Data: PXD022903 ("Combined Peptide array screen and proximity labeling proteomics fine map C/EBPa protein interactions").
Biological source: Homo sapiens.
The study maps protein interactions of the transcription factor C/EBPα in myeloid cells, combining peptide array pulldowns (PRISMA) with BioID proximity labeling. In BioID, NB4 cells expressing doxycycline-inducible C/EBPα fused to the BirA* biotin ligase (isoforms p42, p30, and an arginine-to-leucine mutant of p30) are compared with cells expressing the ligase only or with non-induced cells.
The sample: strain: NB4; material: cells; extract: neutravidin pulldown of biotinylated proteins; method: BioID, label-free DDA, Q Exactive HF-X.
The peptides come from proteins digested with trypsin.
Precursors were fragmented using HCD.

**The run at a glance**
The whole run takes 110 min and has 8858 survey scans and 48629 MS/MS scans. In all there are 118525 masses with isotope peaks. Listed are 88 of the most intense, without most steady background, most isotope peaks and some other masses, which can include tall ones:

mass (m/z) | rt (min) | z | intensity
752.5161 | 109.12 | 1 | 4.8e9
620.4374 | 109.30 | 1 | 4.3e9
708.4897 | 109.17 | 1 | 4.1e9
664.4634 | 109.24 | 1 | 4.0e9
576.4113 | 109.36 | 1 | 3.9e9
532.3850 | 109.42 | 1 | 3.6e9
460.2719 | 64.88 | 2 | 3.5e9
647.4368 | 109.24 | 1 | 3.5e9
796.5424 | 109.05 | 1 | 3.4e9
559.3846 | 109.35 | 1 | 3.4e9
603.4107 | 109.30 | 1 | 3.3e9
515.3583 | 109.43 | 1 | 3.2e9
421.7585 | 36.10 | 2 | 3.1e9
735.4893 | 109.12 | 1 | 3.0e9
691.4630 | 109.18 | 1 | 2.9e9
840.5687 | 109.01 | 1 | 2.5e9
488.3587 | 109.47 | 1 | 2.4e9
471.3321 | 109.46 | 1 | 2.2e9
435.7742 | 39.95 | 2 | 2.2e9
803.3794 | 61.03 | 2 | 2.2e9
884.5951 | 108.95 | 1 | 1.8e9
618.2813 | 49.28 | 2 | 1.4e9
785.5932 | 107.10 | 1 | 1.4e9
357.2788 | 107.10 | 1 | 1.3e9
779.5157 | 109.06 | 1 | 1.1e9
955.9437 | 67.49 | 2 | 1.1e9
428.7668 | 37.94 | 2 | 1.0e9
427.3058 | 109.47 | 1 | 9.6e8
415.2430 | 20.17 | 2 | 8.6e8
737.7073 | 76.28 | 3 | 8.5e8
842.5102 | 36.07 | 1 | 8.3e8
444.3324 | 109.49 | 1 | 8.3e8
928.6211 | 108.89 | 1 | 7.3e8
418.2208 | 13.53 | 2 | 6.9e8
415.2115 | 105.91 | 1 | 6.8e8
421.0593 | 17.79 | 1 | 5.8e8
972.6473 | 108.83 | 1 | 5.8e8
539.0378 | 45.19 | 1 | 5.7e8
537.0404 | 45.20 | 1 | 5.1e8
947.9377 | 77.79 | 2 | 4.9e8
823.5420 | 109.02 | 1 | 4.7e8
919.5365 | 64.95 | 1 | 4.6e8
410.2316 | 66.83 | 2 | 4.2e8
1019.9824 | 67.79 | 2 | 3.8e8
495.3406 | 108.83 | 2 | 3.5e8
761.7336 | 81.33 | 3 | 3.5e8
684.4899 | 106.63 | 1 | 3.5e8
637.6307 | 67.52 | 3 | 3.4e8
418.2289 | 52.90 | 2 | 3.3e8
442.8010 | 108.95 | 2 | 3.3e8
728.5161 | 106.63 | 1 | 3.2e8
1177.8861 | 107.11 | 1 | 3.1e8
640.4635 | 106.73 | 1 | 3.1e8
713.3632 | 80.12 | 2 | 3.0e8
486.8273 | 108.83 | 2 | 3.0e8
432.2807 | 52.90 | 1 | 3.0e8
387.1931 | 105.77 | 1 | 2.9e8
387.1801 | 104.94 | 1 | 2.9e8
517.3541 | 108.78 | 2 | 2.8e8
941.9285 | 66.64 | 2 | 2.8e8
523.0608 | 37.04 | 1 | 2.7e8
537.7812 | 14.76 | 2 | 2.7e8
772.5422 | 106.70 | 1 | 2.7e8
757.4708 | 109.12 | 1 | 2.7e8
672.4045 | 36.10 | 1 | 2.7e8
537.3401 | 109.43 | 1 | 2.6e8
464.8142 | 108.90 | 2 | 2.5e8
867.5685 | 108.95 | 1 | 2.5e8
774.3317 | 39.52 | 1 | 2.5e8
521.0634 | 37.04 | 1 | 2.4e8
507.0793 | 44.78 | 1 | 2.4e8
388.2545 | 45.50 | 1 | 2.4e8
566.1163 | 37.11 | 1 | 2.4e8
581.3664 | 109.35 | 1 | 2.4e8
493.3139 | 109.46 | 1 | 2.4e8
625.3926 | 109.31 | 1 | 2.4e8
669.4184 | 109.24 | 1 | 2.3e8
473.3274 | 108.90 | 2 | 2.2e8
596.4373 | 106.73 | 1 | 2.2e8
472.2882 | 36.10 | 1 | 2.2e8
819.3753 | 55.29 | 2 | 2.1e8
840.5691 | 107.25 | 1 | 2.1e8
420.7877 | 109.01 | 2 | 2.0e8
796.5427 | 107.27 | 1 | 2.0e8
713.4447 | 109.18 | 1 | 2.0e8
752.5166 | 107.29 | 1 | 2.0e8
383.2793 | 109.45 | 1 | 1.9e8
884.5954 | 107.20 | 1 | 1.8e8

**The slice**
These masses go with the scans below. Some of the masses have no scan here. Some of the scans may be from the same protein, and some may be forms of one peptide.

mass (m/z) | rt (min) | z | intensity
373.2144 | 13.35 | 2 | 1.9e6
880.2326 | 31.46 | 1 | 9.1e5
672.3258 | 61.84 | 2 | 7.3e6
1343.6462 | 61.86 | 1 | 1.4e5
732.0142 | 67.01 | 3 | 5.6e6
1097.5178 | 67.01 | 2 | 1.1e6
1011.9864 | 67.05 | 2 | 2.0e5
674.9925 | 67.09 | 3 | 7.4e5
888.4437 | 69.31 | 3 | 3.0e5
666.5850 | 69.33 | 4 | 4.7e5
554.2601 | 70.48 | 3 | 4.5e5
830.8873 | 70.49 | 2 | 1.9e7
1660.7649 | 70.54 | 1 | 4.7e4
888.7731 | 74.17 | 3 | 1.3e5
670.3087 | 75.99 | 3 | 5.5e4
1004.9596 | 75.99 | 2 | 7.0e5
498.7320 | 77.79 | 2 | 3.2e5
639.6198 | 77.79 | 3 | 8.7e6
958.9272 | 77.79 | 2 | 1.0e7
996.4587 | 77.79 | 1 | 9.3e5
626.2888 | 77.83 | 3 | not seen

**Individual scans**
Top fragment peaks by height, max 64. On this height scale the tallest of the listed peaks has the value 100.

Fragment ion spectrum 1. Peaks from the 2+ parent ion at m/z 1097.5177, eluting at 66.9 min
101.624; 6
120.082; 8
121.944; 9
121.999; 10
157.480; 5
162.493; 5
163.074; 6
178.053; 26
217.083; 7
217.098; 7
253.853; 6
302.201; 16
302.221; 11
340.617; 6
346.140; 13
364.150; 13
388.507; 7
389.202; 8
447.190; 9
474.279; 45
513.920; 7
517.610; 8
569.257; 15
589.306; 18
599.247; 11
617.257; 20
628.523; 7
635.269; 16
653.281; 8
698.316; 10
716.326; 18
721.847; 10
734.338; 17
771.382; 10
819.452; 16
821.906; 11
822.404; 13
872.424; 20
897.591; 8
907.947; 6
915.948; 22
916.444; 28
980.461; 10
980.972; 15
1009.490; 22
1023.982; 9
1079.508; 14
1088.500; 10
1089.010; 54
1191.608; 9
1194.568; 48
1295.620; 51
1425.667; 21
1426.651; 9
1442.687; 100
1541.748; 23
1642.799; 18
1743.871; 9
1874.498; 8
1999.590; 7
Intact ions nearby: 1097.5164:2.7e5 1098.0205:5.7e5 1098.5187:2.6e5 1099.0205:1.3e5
Ion assignments: 474.279 [y4] | 589.306 [y5 +D] | 1009.490 [y8 +C(cam)FI] | 1194.568 [y10 +GQ] | 1295.620 [y11 +T] | 1442.687 [y12 +F] | 721.847 [y12++] | 1541.748 [y13 +V] | 771.382 [y13++] | 1642.799 [y14 +T] | 821.906 [y14++] | 872.424 [y15++ +T] | 915.948 [y16++ +S] | 980.461 [y17++ +E] | 1023.982 [y18++ +S] | 364.150 [b3 +FSE] | 653.281 [b6 +STT] | 1425.667 [y12-NH3] | 217.098 [b2-H2O] | 346.140 [b3-H2O] | 635.269 [b6-H2O] | 734.338 [b7-H2O] | 1089.010 [parent-NH3++] | 217.083 [SE internal] | 389.202 [STTV internal] | 120.082 [imm. F] | 822.404 [y14++ M+1] | 916.444 [y16++ M+1] | 980.972 [y17++ M+1]
Rank 1: FSESTTVFTGQC(cam)FIDRNGK, 99%

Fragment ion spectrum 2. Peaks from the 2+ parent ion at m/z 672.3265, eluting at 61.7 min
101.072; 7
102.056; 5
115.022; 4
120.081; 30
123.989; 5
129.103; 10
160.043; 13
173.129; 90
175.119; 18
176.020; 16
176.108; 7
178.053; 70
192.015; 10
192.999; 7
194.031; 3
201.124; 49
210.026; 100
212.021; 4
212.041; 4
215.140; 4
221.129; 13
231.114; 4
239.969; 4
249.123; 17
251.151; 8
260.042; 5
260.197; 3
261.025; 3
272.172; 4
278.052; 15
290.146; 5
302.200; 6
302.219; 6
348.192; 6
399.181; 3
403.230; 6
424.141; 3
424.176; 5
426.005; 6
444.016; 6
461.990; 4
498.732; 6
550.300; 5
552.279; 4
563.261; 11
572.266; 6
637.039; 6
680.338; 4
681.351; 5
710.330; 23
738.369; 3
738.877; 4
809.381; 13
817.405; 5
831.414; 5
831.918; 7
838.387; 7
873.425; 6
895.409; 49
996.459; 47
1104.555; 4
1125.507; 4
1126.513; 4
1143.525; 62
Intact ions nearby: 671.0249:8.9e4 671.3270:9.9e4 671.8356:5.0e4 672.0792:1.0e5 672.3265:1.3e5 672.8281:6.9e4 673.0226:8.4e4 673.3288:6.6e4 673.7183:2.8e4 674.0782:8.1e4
Ion assignments: 175.119 [y1 +R] | 290.146 [y2 +D] | 403.230 [y3 +I] | 550.300 [y4 +F] | 710.330 [y5 +C(cam)] | 838.387 [y6 +Q] | 895.409 [y7 +G] | 996.459 [y8 +T] | 498.732 [y8++] | 1143.525 [y9 +F] | 572.266 [y9++] | 201.124 [b2 +TV] | 348.192 [b3 +F] | 1125.507 [y9-H2O] | 563.261 [y9-H2O++] | 173.129 [a2] | 221.129 [FT-CO internal] | 231.114 [FT-H2O internal] | 249.123 [FT internal] | 101.072 [imm. Q] | 120.081 [imm. F] | 1126.513 [y9-H2O M+1]
Rank 1: TVFTGQC(cam)FIDR, 99%

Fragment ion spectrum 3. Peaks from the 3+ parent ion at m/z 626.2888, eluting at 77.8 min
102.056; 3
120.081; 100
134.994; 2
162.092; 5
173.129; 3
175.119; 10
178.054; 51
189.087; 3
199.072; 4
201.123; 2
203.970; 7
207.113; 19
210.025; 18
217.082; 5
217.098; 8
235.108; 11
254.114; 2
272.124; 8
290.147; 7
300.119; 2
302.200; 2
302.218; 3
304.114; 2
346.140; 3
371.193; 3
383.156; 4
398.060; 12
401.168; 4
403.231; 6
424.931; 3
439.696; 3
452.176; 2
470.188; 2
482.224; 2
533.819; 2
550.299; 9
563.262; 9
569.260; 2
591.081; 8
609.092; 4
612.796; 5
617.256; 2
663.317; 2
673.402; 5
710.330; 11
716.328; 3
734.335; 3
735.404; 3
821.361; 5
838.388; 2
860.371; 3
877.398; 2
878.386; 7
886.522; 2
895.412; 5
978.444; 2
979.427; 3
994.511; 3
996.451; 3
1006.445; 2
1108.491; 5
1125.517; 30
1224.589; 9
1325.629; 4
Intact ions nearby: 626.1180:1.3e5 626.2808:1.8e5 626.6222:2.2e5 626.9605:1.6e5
Compared with scan 1, this peptide measures about 317.18 Da lighter. Moved by the same mass, divided by the ion's charge: that scan's y11 to 978.444 (y8 here), y12 to 1125.517 (y9 here), y12++ to 563.262 (y9++ here), y13 to 1224.589 (y10 here), y13++ to 612.796 (y10++ here).
Ion assignments: 175.119 [y1 +R] | 290.147 [y2 +D] | 403.231 [y3 +I] | 550.299 [y4 +F] | 710.330 [y5 +C(cam)] | 838.388 [y6 +Q] | 895.412 [y7 +G] | 978.444 [y8 +T(-h2o)] | 1125.517 [y9 +F] | 563.262 [y9++] | 1224.589 [y10 +V] | 612.796 [y10++] | 1325.629 [y11 +T] | 663.317 [y11++] | 235.108 [b2 +FS] | 821.361 [y6-NH3] | 877.398 [y7-H2O] | 878.386 [y7-NH3] | 439.696 [y7-NH3++] | 1108.491 [y9-NH3] | 217.098 [b2-H2O] | 346.140 [b3-H2O] | 734.335 [b7-H2O] | 207.113 [a2] | 173.129 [TV-CO internal] | 189.087 [ST internal] | 199.072 [SE-H2O internal] | 201.123 [TV internal] | 217.082 [SE internal] | 304.114 [SES internal] | 102.056 [imm. E] | 120.081 [imm. F]
Rank 1: FSESTTVFT(-h2o)GQC(cam)FIDR, 65%

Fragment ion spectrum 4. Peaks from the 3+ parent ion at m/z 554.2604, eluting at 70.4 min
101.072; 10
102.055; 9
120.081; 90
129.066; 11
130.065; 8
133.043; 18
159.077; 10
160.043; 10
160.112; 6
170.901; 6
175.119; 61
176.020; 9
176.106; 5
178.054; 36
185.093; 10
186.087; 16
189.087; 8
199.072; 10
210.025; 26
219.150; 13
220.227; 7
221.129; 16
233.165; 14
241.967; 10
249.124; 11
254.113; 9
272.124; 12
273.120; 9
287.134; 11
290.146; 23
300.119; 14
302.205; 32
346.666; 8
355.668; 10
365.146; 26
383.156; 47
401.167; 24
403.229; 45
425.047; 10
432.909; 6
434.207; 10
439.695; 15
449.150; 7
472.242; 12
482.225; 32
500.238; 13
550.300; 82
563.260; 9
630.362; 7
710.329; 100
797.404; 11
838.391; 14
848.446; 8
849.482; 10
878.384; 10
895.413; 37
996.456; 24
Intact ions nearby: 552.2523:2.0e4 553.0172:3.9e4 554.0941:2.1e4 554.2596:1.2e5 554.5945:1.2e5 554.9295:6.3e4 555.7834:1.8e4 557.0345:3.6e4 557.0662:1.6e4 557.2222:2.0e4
Against scan 2, this peptide measures about 317.12 Da heavier. Recurring here: scan 2's y1, y2, y3, y4, y5, y6, y7 and y8.
Ion assignments: 175.119 [y1 +R] | 290.146 [y2 +D] | 403.229 [y3 +I] | 550.300 [y4 +F] | 710.329 [y5 +C(cam)] | 355.668 [y5++] | 838.391 [y6 +Q] | 895.413 [y7 +G] | 996.456 [y8 +T] | 273.120 [y2-NH3] | 346.666 [y5-H2O++] | 878.384 [y7-NH3] | 439.695 [y7-NH3++] | 563.260 [y9-H2O++] | 199.072 [b2-H2O] | 300.119 [b3-H2O] | 401.167 [b4-H2O] | 500.238 [b5-H2O] | 102.055 [a1] | 189.087 [a2] | 159.077 [TG internal] | 186.087 [GQ internal] | 221.129 [FT-CO internal] | 249.124 [FT internal] | 287.134 [TGQ internal] | 434.207 [FTGQ internal] | 101.072 [imm. Q] | 120.081 [imm. F] | 133.043 [imm. C(cam)]
Rank 1: ESTTVFTGQC(cam)FIDR, 99%

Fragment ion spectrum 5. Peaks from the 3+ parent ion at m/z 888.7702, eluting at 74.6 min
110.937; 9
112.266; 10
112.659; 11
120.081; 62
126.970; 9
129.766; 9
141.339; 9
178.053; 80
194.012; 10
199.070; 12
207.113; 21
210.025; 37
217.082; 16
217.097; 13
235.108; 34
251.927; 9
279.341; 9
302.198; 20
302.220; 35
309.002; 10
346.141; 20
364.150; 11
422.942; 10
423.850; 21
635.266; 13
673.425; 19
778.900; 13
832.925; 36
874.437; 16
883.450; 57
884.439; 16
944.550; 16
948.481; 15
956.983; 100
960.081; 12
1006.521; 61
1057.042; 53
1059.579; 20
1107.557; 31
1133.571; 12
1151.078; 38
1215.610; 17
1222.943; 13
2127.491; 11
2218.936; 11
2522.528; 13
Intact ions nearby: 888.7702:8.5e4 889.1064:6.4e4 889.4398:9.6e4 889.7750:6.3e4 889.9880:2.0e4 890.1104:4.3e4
Compared with scan 1, this peptide measures about 470.27 Da heavier. The peaks in common include scan 1's b3. Moved by the same mass, divided by the ion's charge: scan 1's y4 to 944.550 (y8 here), y5 to 1059.579 (y9 here), y12++ to 956.983 (y16++ here), y13++ to 1006.521 (y17++ here), y14++ to 1057.042 (y18++ here).
Ion assignments: 673.425 [y6] | 944.550 [y8 +RN(deam)] | 1059.579 [y9 +D] | 832.925 [y14++] | 883.450 [y15++ +T] | 956.983 [y16++ +F] | 1006.521 [y17++ +V] | 1057.042 [y18++ +T] | 1107.557 [y19++ +T] | 1151.078 [y20++ +S] | 1215.610 [y21++ +E] | 235.108 [b2 +FS] | 364.150 [b3 +E] | 874.437 [y15-H2O++] | 217.097 [b2-H2O] | 346.141 [b3-H2O] | 635.266 [b6-H2O] | 207.113 [a2] | 199.070 [SE-H2O internal] | 217.082 [SE internal] | 120.081 [imm. F]
Rank 1: FSESTTVFTGQC(cam)FIDRN(deam)GKEVLK, 98%

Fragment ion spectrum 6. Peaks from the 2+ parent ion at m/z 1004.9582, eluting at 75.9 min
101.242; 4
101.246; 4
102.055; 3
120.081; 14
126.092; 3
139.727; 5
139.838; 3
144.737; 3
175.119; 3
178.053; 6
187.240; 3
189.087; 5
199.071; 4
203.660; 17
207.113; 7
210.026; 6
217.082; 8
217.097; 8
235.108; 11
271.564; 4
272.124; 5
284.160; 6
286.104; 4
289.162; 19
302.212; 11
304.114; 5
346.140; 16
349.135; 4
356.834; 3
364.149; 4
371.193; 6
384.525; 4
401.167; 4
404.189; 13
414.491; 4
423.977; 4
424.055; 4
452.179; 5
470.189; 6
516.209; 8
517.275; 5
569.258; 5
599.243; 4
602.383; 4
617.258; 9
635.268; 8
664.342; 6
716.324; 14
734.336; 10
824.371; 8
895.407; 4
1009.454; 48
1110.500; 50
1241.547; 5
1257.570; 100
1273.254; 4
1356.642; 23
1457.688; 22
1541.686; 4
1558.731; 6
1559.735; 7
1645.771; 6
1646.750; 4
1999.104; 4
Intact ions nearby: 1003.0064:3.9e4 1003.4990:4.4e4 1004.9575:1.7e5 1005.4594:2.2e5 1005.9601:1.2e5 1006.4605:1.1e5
Against scan 1, this peptide measures about 185.12 Da lighter. Shared peaks include scan 1's b3. Shifted by that mass: that scan's y4 to 289.162 (y2 here), y5 to 404.189 (y3 here), y8 to 824.371 (y6 here), y10 to 1009.454 (y8 here), y11 to 1110.500 (y9 here).
Ion assignments: 289.162 [y2 +RN] | 404.189 [y3 +D] | 517.275 [y4 +I] | 664.342 [y5 +F] | 824.371 [y6 +C(cam)] | 1009.454 [y8 +GQ] | 1110.500 [y9 +T] | 1257.570 [y10 +F] | 1356.642 [y11 +V] | 1457.688 [y12 +T] | 1558.731 [y13 +T] | 1645.771 [y14 +S] | 235.108 [b2 +FS] | 364.149 [b3 +E] | 217.097 [b2-H2O] | 346.140 [b3-H2O] | 635.268 [b6-H2O] | 734.336 [b7-H2O] | 207.113 [a2] | 189.087 [ST internal] | 199.071 [SE-H2O internal] | 217.082 [SE internal] | 286.104 [SES-H2O internal] | 304.114 [SES internal] | 102.055 [imm. E] | 120.081 [imm. F] | 1559.735 [y13 M+1]
Rank 1: FSESTTVFTGQC(cam)FIDRN, 99%

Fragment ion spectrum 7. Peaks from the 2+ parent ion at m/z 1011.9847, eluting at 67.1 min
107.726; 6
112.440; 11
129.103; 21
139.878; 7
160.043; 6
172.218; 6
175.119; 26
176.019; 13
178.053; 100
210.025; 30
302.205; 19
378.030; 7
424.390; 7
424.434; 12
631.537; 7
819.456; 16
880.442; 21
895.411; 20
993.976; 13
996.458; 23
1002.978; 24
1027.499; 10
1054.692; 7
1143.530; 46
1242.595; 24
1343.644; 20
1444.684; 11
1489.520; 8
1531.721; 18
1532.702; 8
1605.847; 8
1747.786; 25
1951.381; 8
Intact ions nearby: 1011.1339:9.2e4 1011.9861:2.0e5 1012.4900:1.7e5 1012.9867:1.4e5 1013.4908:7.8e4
Against scan 4, the neutral mass is about 362.20 Da heavier. The peaks in common include scan 4's y1, y7 and y8.
Ion assignments: 175.119 [y1 +R] | 895.411 [y7] | 996.458 [y8 +T] | 1143.530 [y9 +F] | 1242.595 [y10 +V] | 1343.644 [y11 +T] | 1444.684 [y12 +T] | 1531.721 [y13 +S] | 1747.786 [y15 +SE] | 880.442 [b8] | 1002.978 [parent-H2O++]
Rank 1: KFSESTTVFTGQC(cam)FIDR, 99%

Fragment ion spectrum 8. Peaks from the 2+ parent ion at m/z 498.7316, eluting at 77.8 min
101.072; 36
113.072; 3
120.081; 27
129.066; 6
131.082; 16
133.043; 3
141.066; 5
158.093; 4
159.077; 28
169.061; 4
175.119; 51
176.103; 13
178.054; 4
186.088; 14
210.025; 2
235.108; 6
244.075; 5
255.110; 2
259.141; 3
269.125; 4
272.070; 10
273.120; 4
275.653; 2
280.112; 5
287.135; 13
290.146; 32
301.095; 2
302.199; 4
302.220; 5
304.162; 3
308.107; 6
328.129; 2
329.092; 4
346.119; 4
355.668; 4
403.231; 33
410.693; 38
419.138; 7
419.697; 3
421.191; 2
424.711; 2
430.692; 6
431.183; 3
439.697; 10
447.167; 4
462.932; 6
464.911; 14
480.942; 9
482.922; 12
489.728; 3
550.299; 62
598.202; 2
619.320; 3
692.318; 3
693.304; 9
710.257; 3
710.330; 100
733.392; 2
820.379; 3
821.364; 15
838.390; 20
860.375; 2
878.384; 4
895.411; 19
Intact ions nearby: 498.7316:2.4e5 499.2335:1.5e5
Relative to scan 2, this peptide measures about 347.19 Da lighter. The peaks in common include scan 2's y1, y2, y3, y4, y5, y6 and y7.
Ion assignments: 175.119 [y1 +R] | 290.146 [y2 +D] | 403.231 [y3 +I] | 550.299 [y4 +F] | 275.653 [y4++] | 710.330 [y5 +C(cam)] | 355.668 [y5++] | 838.390 [y6 +Q] | 419.697 [y6++] | 895.411 [y7 +G] | 159.077 [b2 +TG] | 287.135 [b3 +Q] | 447.167 [b4 +C(cam)] | 158.093 [y1-NH3] | 273.120 [y2-NH3] | 692.318 [y5-H2O] | 693.304 [y5-NH3] | 820.379 [y6-H2O] | 821.364 [y6-NH3] | 410.693 [y6-H2O++] | 878.384 [y7-NH3] | 439.697 [y7-NH3++] | 141.066 [b2-H2O] | 269.125 [b3-H2O] | 131.082 [a2] | 259.141 [a3] | 489.728 [parent-H2O++] | 186.088 [GQ internal] | 280.112 [C(cam)F-CO internal] | 308.107 [C(cam)F internal] | 346.119 [GQC(cam) internal] | 421.191 [C(cam)FI internal] | 101.072 [imm. Q] | 120.081 [imm. F] | 133.043 [imm. C(cam)]
Rank 1: TGQC(cam)FIDR, 99%

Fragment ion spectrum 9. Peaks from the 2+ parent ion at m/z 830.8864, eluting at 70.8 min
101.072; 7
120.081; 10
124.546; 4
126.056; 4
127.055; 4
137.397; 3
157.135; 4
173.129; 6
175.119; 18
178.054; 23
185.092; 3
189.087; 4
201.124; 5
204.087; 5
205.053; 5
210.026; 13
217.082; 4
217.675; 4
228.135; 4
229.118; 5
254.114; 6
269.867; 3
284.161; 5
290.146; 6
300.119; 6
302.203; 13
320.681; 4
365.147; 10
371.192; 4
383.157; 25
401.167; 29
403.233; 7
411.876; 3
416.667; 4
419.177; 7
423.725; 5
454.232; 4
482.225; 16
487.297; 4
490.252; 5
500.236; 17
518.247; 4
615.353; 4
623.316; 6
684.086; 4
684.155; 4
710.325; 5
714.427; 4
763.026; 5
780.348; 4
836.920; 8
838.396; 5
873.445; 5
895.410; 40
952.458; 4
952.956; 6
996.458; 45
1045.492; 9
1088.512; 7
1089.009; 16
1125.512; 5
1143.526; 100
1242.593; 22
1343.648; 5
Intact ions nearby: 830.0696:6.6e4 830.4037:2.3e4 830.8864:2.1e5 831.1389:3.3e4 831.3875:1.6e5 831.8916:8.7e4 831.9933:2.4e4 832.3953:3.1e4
Same neutral mass as scan 4, in a different charge state and at about the same time. The peaks in common include that scan's y1, y2, y3, y5, y6, y7 and y8.
Ion assignments: 175.119 [y1 +R] | 290.146 [y2 +D] | 403.233 [y3 +I] | 710.325 [y5 +C(cam)F] | 838.396 [y6 +Q] | 895.410 [y7 +G] | 996.458 [y8 +T] | 1143.526 [y9 +F] | 1242.593 [y10 +V] | 1343.648 [y11 +T] | 217.082 [b2 +ES] | 419.177 [b4 +TT] | 518.247 [b5 +V] | 1125.512 [y9-H2O] | 300.119 [b3-H2O] | 401.167 [b4-H2O] | 500.236 [b5-H2O] | 189.087 [a2] | 490.252 [a5] | 173.129 [TV-CO internal] | 201.124 [TV internal] | 229.118 [ID internal] | 101.072 [imm. Q] | 120.081 [imm. F]
Rank 1: ESTTVFTGQC(cam)FIDR, 99%

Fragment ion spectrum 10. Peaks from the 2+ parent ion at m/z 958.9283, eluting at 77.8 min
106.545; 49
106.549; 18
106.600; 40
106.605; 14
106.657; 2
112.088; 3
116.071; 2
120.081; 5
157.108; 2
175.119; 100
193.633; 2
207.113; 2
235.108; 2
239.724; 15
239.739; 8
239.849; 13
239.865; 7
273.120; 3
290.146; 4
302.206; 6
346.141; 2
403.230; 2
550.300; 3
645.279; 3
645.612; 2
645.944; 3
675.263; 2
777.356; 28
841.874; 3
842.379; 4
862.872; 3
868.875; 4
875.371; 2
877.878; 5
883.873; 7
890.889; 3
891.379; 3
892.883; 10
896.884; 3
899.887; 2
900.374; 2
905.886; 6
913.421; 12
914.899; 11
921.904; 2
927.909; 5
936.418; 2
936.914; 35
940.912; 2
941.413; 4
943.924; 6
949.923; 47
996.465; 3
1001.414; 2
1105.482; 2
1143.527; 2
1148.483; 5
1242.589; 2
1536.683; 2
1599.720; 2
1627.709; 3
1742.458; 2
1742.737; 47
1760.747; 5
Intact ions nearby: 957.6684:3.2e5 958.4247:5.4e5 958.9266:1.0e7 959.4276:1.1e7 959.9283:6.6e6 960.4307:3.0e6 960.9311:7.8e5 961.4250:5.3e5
Relative to scan 7, the neutral mass is about 106.11 Da lighter. The peaks in common include scan 7's y1, y8, y9 and y10.
Ion assignments: 175.119 [y1 +R] | 290.146 [y2 +D] | 403.230 [y3 +I] | 550.300 [y4 +F] | 996.465 [y8] | 1143.527 [y9 +F] | 1242.589 [y10 +V] | 841.874 [y14++] | 235.108 [b2 +FS] | 675.263 [b6] | 1627.709 [b14] | 1742.737 [b15 +D] | 157.108 [y1-H2O] | 273.120 [y2-NH3] | 207.113 [a2] | 1599.720 [a14] | 949.923 [parent-H2O++] | 112.088 [imm. R-NH3] | 120.081 [imm. F] | 842.379 [y14++ M+1]
Rank 1: FSESTTVFTGQC(cam)FIDR with a sodium ion in place of a proton (+21.982 Da); the site is not settled, 90%

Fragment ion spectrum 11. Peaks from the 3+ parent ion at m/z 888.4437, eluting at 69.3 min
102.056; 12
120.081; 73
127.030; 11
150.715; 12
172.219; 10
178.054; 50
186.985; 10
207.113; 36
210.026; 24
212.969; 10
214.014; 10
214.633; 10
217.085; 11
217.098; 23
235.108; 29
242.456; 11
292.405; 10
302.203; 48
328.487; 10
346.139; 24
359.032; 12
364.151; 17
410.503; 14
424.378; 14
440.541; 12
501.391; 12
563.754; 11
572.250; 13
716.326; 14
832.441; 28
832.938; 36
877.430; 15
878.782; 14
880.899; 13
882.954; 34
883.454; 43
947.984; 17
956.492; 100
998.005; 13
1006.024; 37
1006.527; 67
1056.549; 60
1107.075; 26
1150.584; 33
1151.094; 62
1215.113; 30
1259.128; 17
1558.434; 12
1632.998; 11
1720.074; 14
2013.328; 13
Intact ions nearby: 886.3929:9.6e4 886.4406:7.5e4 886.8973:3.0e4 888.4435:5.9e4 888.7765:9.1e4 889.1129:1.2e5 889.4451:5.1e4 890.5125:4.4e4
Relative to scan 5, this peptide measures about 0.98 Da lighter. The peaks in common include that scan's b2 and b3. Shifted by that mass, divided by the ion's charge: scan 5's y14++ to 832.441, y15++ to 882.954, y16++ to 956.492, y17++ to 1006.024, y18++ to 1056.549.
Ion assignments: 832.441 [y14++] | 882.954 [y15++ +T] | 956.492 [y16++ +F] | 1006.024 [y17++ +V] | 1056.549 [y18++ +T] | 1107.075 [y19++ +T] | 1150.584 [y20++ +S] | 1215.113 [y21++ +E] | 235.108 [b2 +FS] | 364.151 [b3 +E] | 947.984 [y16-NH3++] | 217.098 [b2-H2O] | 346.139 [b3-H2O] | 207.113 [a2] | 102.056 [imm. E] | 120.081 [imm. F] | 832.938 [y14++ M+1] | 883.454 [y15++ M+1] | 1006.527 [y17++ M+1] | 1151.094 [y20++ M+1]
Rank 1: FSESTTVFTGQC(cam)FIDRNGKEVLK, 90%

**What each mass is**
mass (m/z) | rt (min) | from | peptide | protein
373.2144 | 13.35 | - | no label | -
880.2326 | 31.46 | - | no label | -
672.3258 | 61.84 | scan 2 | TVFTGQC(cam)FIDR | AVD of Gallus gallus, a contaminant
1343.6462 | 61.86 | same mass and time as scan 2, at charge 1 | TVFTGQC(cam)FIDR | AVD of Gallus gallus, a contaminant
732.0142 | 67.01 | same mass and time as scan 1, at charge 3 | FSESTTVFTGQC(cam)FIDRNGK | AVD of Gallus gallus, a contaminant
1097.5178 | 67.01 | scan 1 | FSESTTVFTGQC(cam)FIDRNGK | AVD of Gallus gallus, a contaminant
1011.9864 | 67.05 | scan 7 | KFSESTTVFTGQC(cam)FIDR | AVD of Gallus gallus, a contaminant
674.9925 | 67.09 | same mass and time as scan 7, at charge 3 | KFSESTTVFTGQC(cam)FIDR | AVD of Gallus gallus, a contaminant
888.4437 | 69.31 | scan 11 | FSESTTVFTGQC(cam)FIDRNGKEVLK | AVD of Gallus gallus, a contaminant
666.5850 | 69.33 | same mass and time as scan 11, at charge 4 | FSESTTVFTGQC(cam)FIDRNGKEVLK | AVD of Gallus gallus, a contaminant
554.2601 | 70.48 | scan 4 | ESTTVFTGQC(cam)FIDR | AVD of Gallus gallus, a contaminant
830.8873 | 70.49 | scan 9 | ESTTVFTGQC(cam)FIDR | AVD of Gallus gallus, a contaminant
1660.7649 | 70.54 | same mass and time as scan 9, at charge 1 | ESTTVFTGQC(cam)FIDR | AVD of Gallus gallus, a contaminant
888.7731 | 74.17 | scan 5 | FSESTTVFTGQC(cam)FIDRN(deam)GKEVLK | AVD of Gallus gallus, a contaminant
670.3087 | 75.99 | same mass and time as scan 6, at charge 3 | FSESTTVFTGQC(cam)FIDRN | AVD of Gallus gallus, a contaminant
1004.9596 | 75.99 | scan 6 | FSESTTVFTGQC(cam)FIDRN | AVD of Gallus gallus, a contaminant
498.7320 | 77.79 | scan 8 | TGQC(cam)FIDR | AVD of Gallus gallus, a contaminant
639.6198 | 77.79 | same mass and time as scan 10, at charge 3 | FSESTTVFTGQC(cam)FIDR and a sodium ion in place of a proton (+21.982 Da), position not fixed by the fragments | AVD of Gallus gallus, a contaminant
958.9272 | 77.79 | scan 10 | FSESTTVFTGQC(cam)FIDR + a sodium ion in place of a proton (+21.982 Da) (site open) | AVD of Gallus gallus, a contaminant
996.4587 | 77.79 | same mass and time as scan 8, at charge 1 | TGQC(cam)FIDR | AVD of Gallus gallus, a contaminant
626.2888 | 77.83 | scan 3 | FSESTTVFT(-h2o)GQC(cam)FIDR (uncertain) | AVD of Gallus gallus, a contaminant, if the peptide is right

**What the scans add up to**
- Scans 1, 2, 4, 5, 6, 7, 8, 9, 10 and 11: 8 peptides of Avidin (AVD, P02701, Gallus gallus), a common contaminant. These scans cover residues 95-118 of its 152 residues. Scan 3 may belong here too.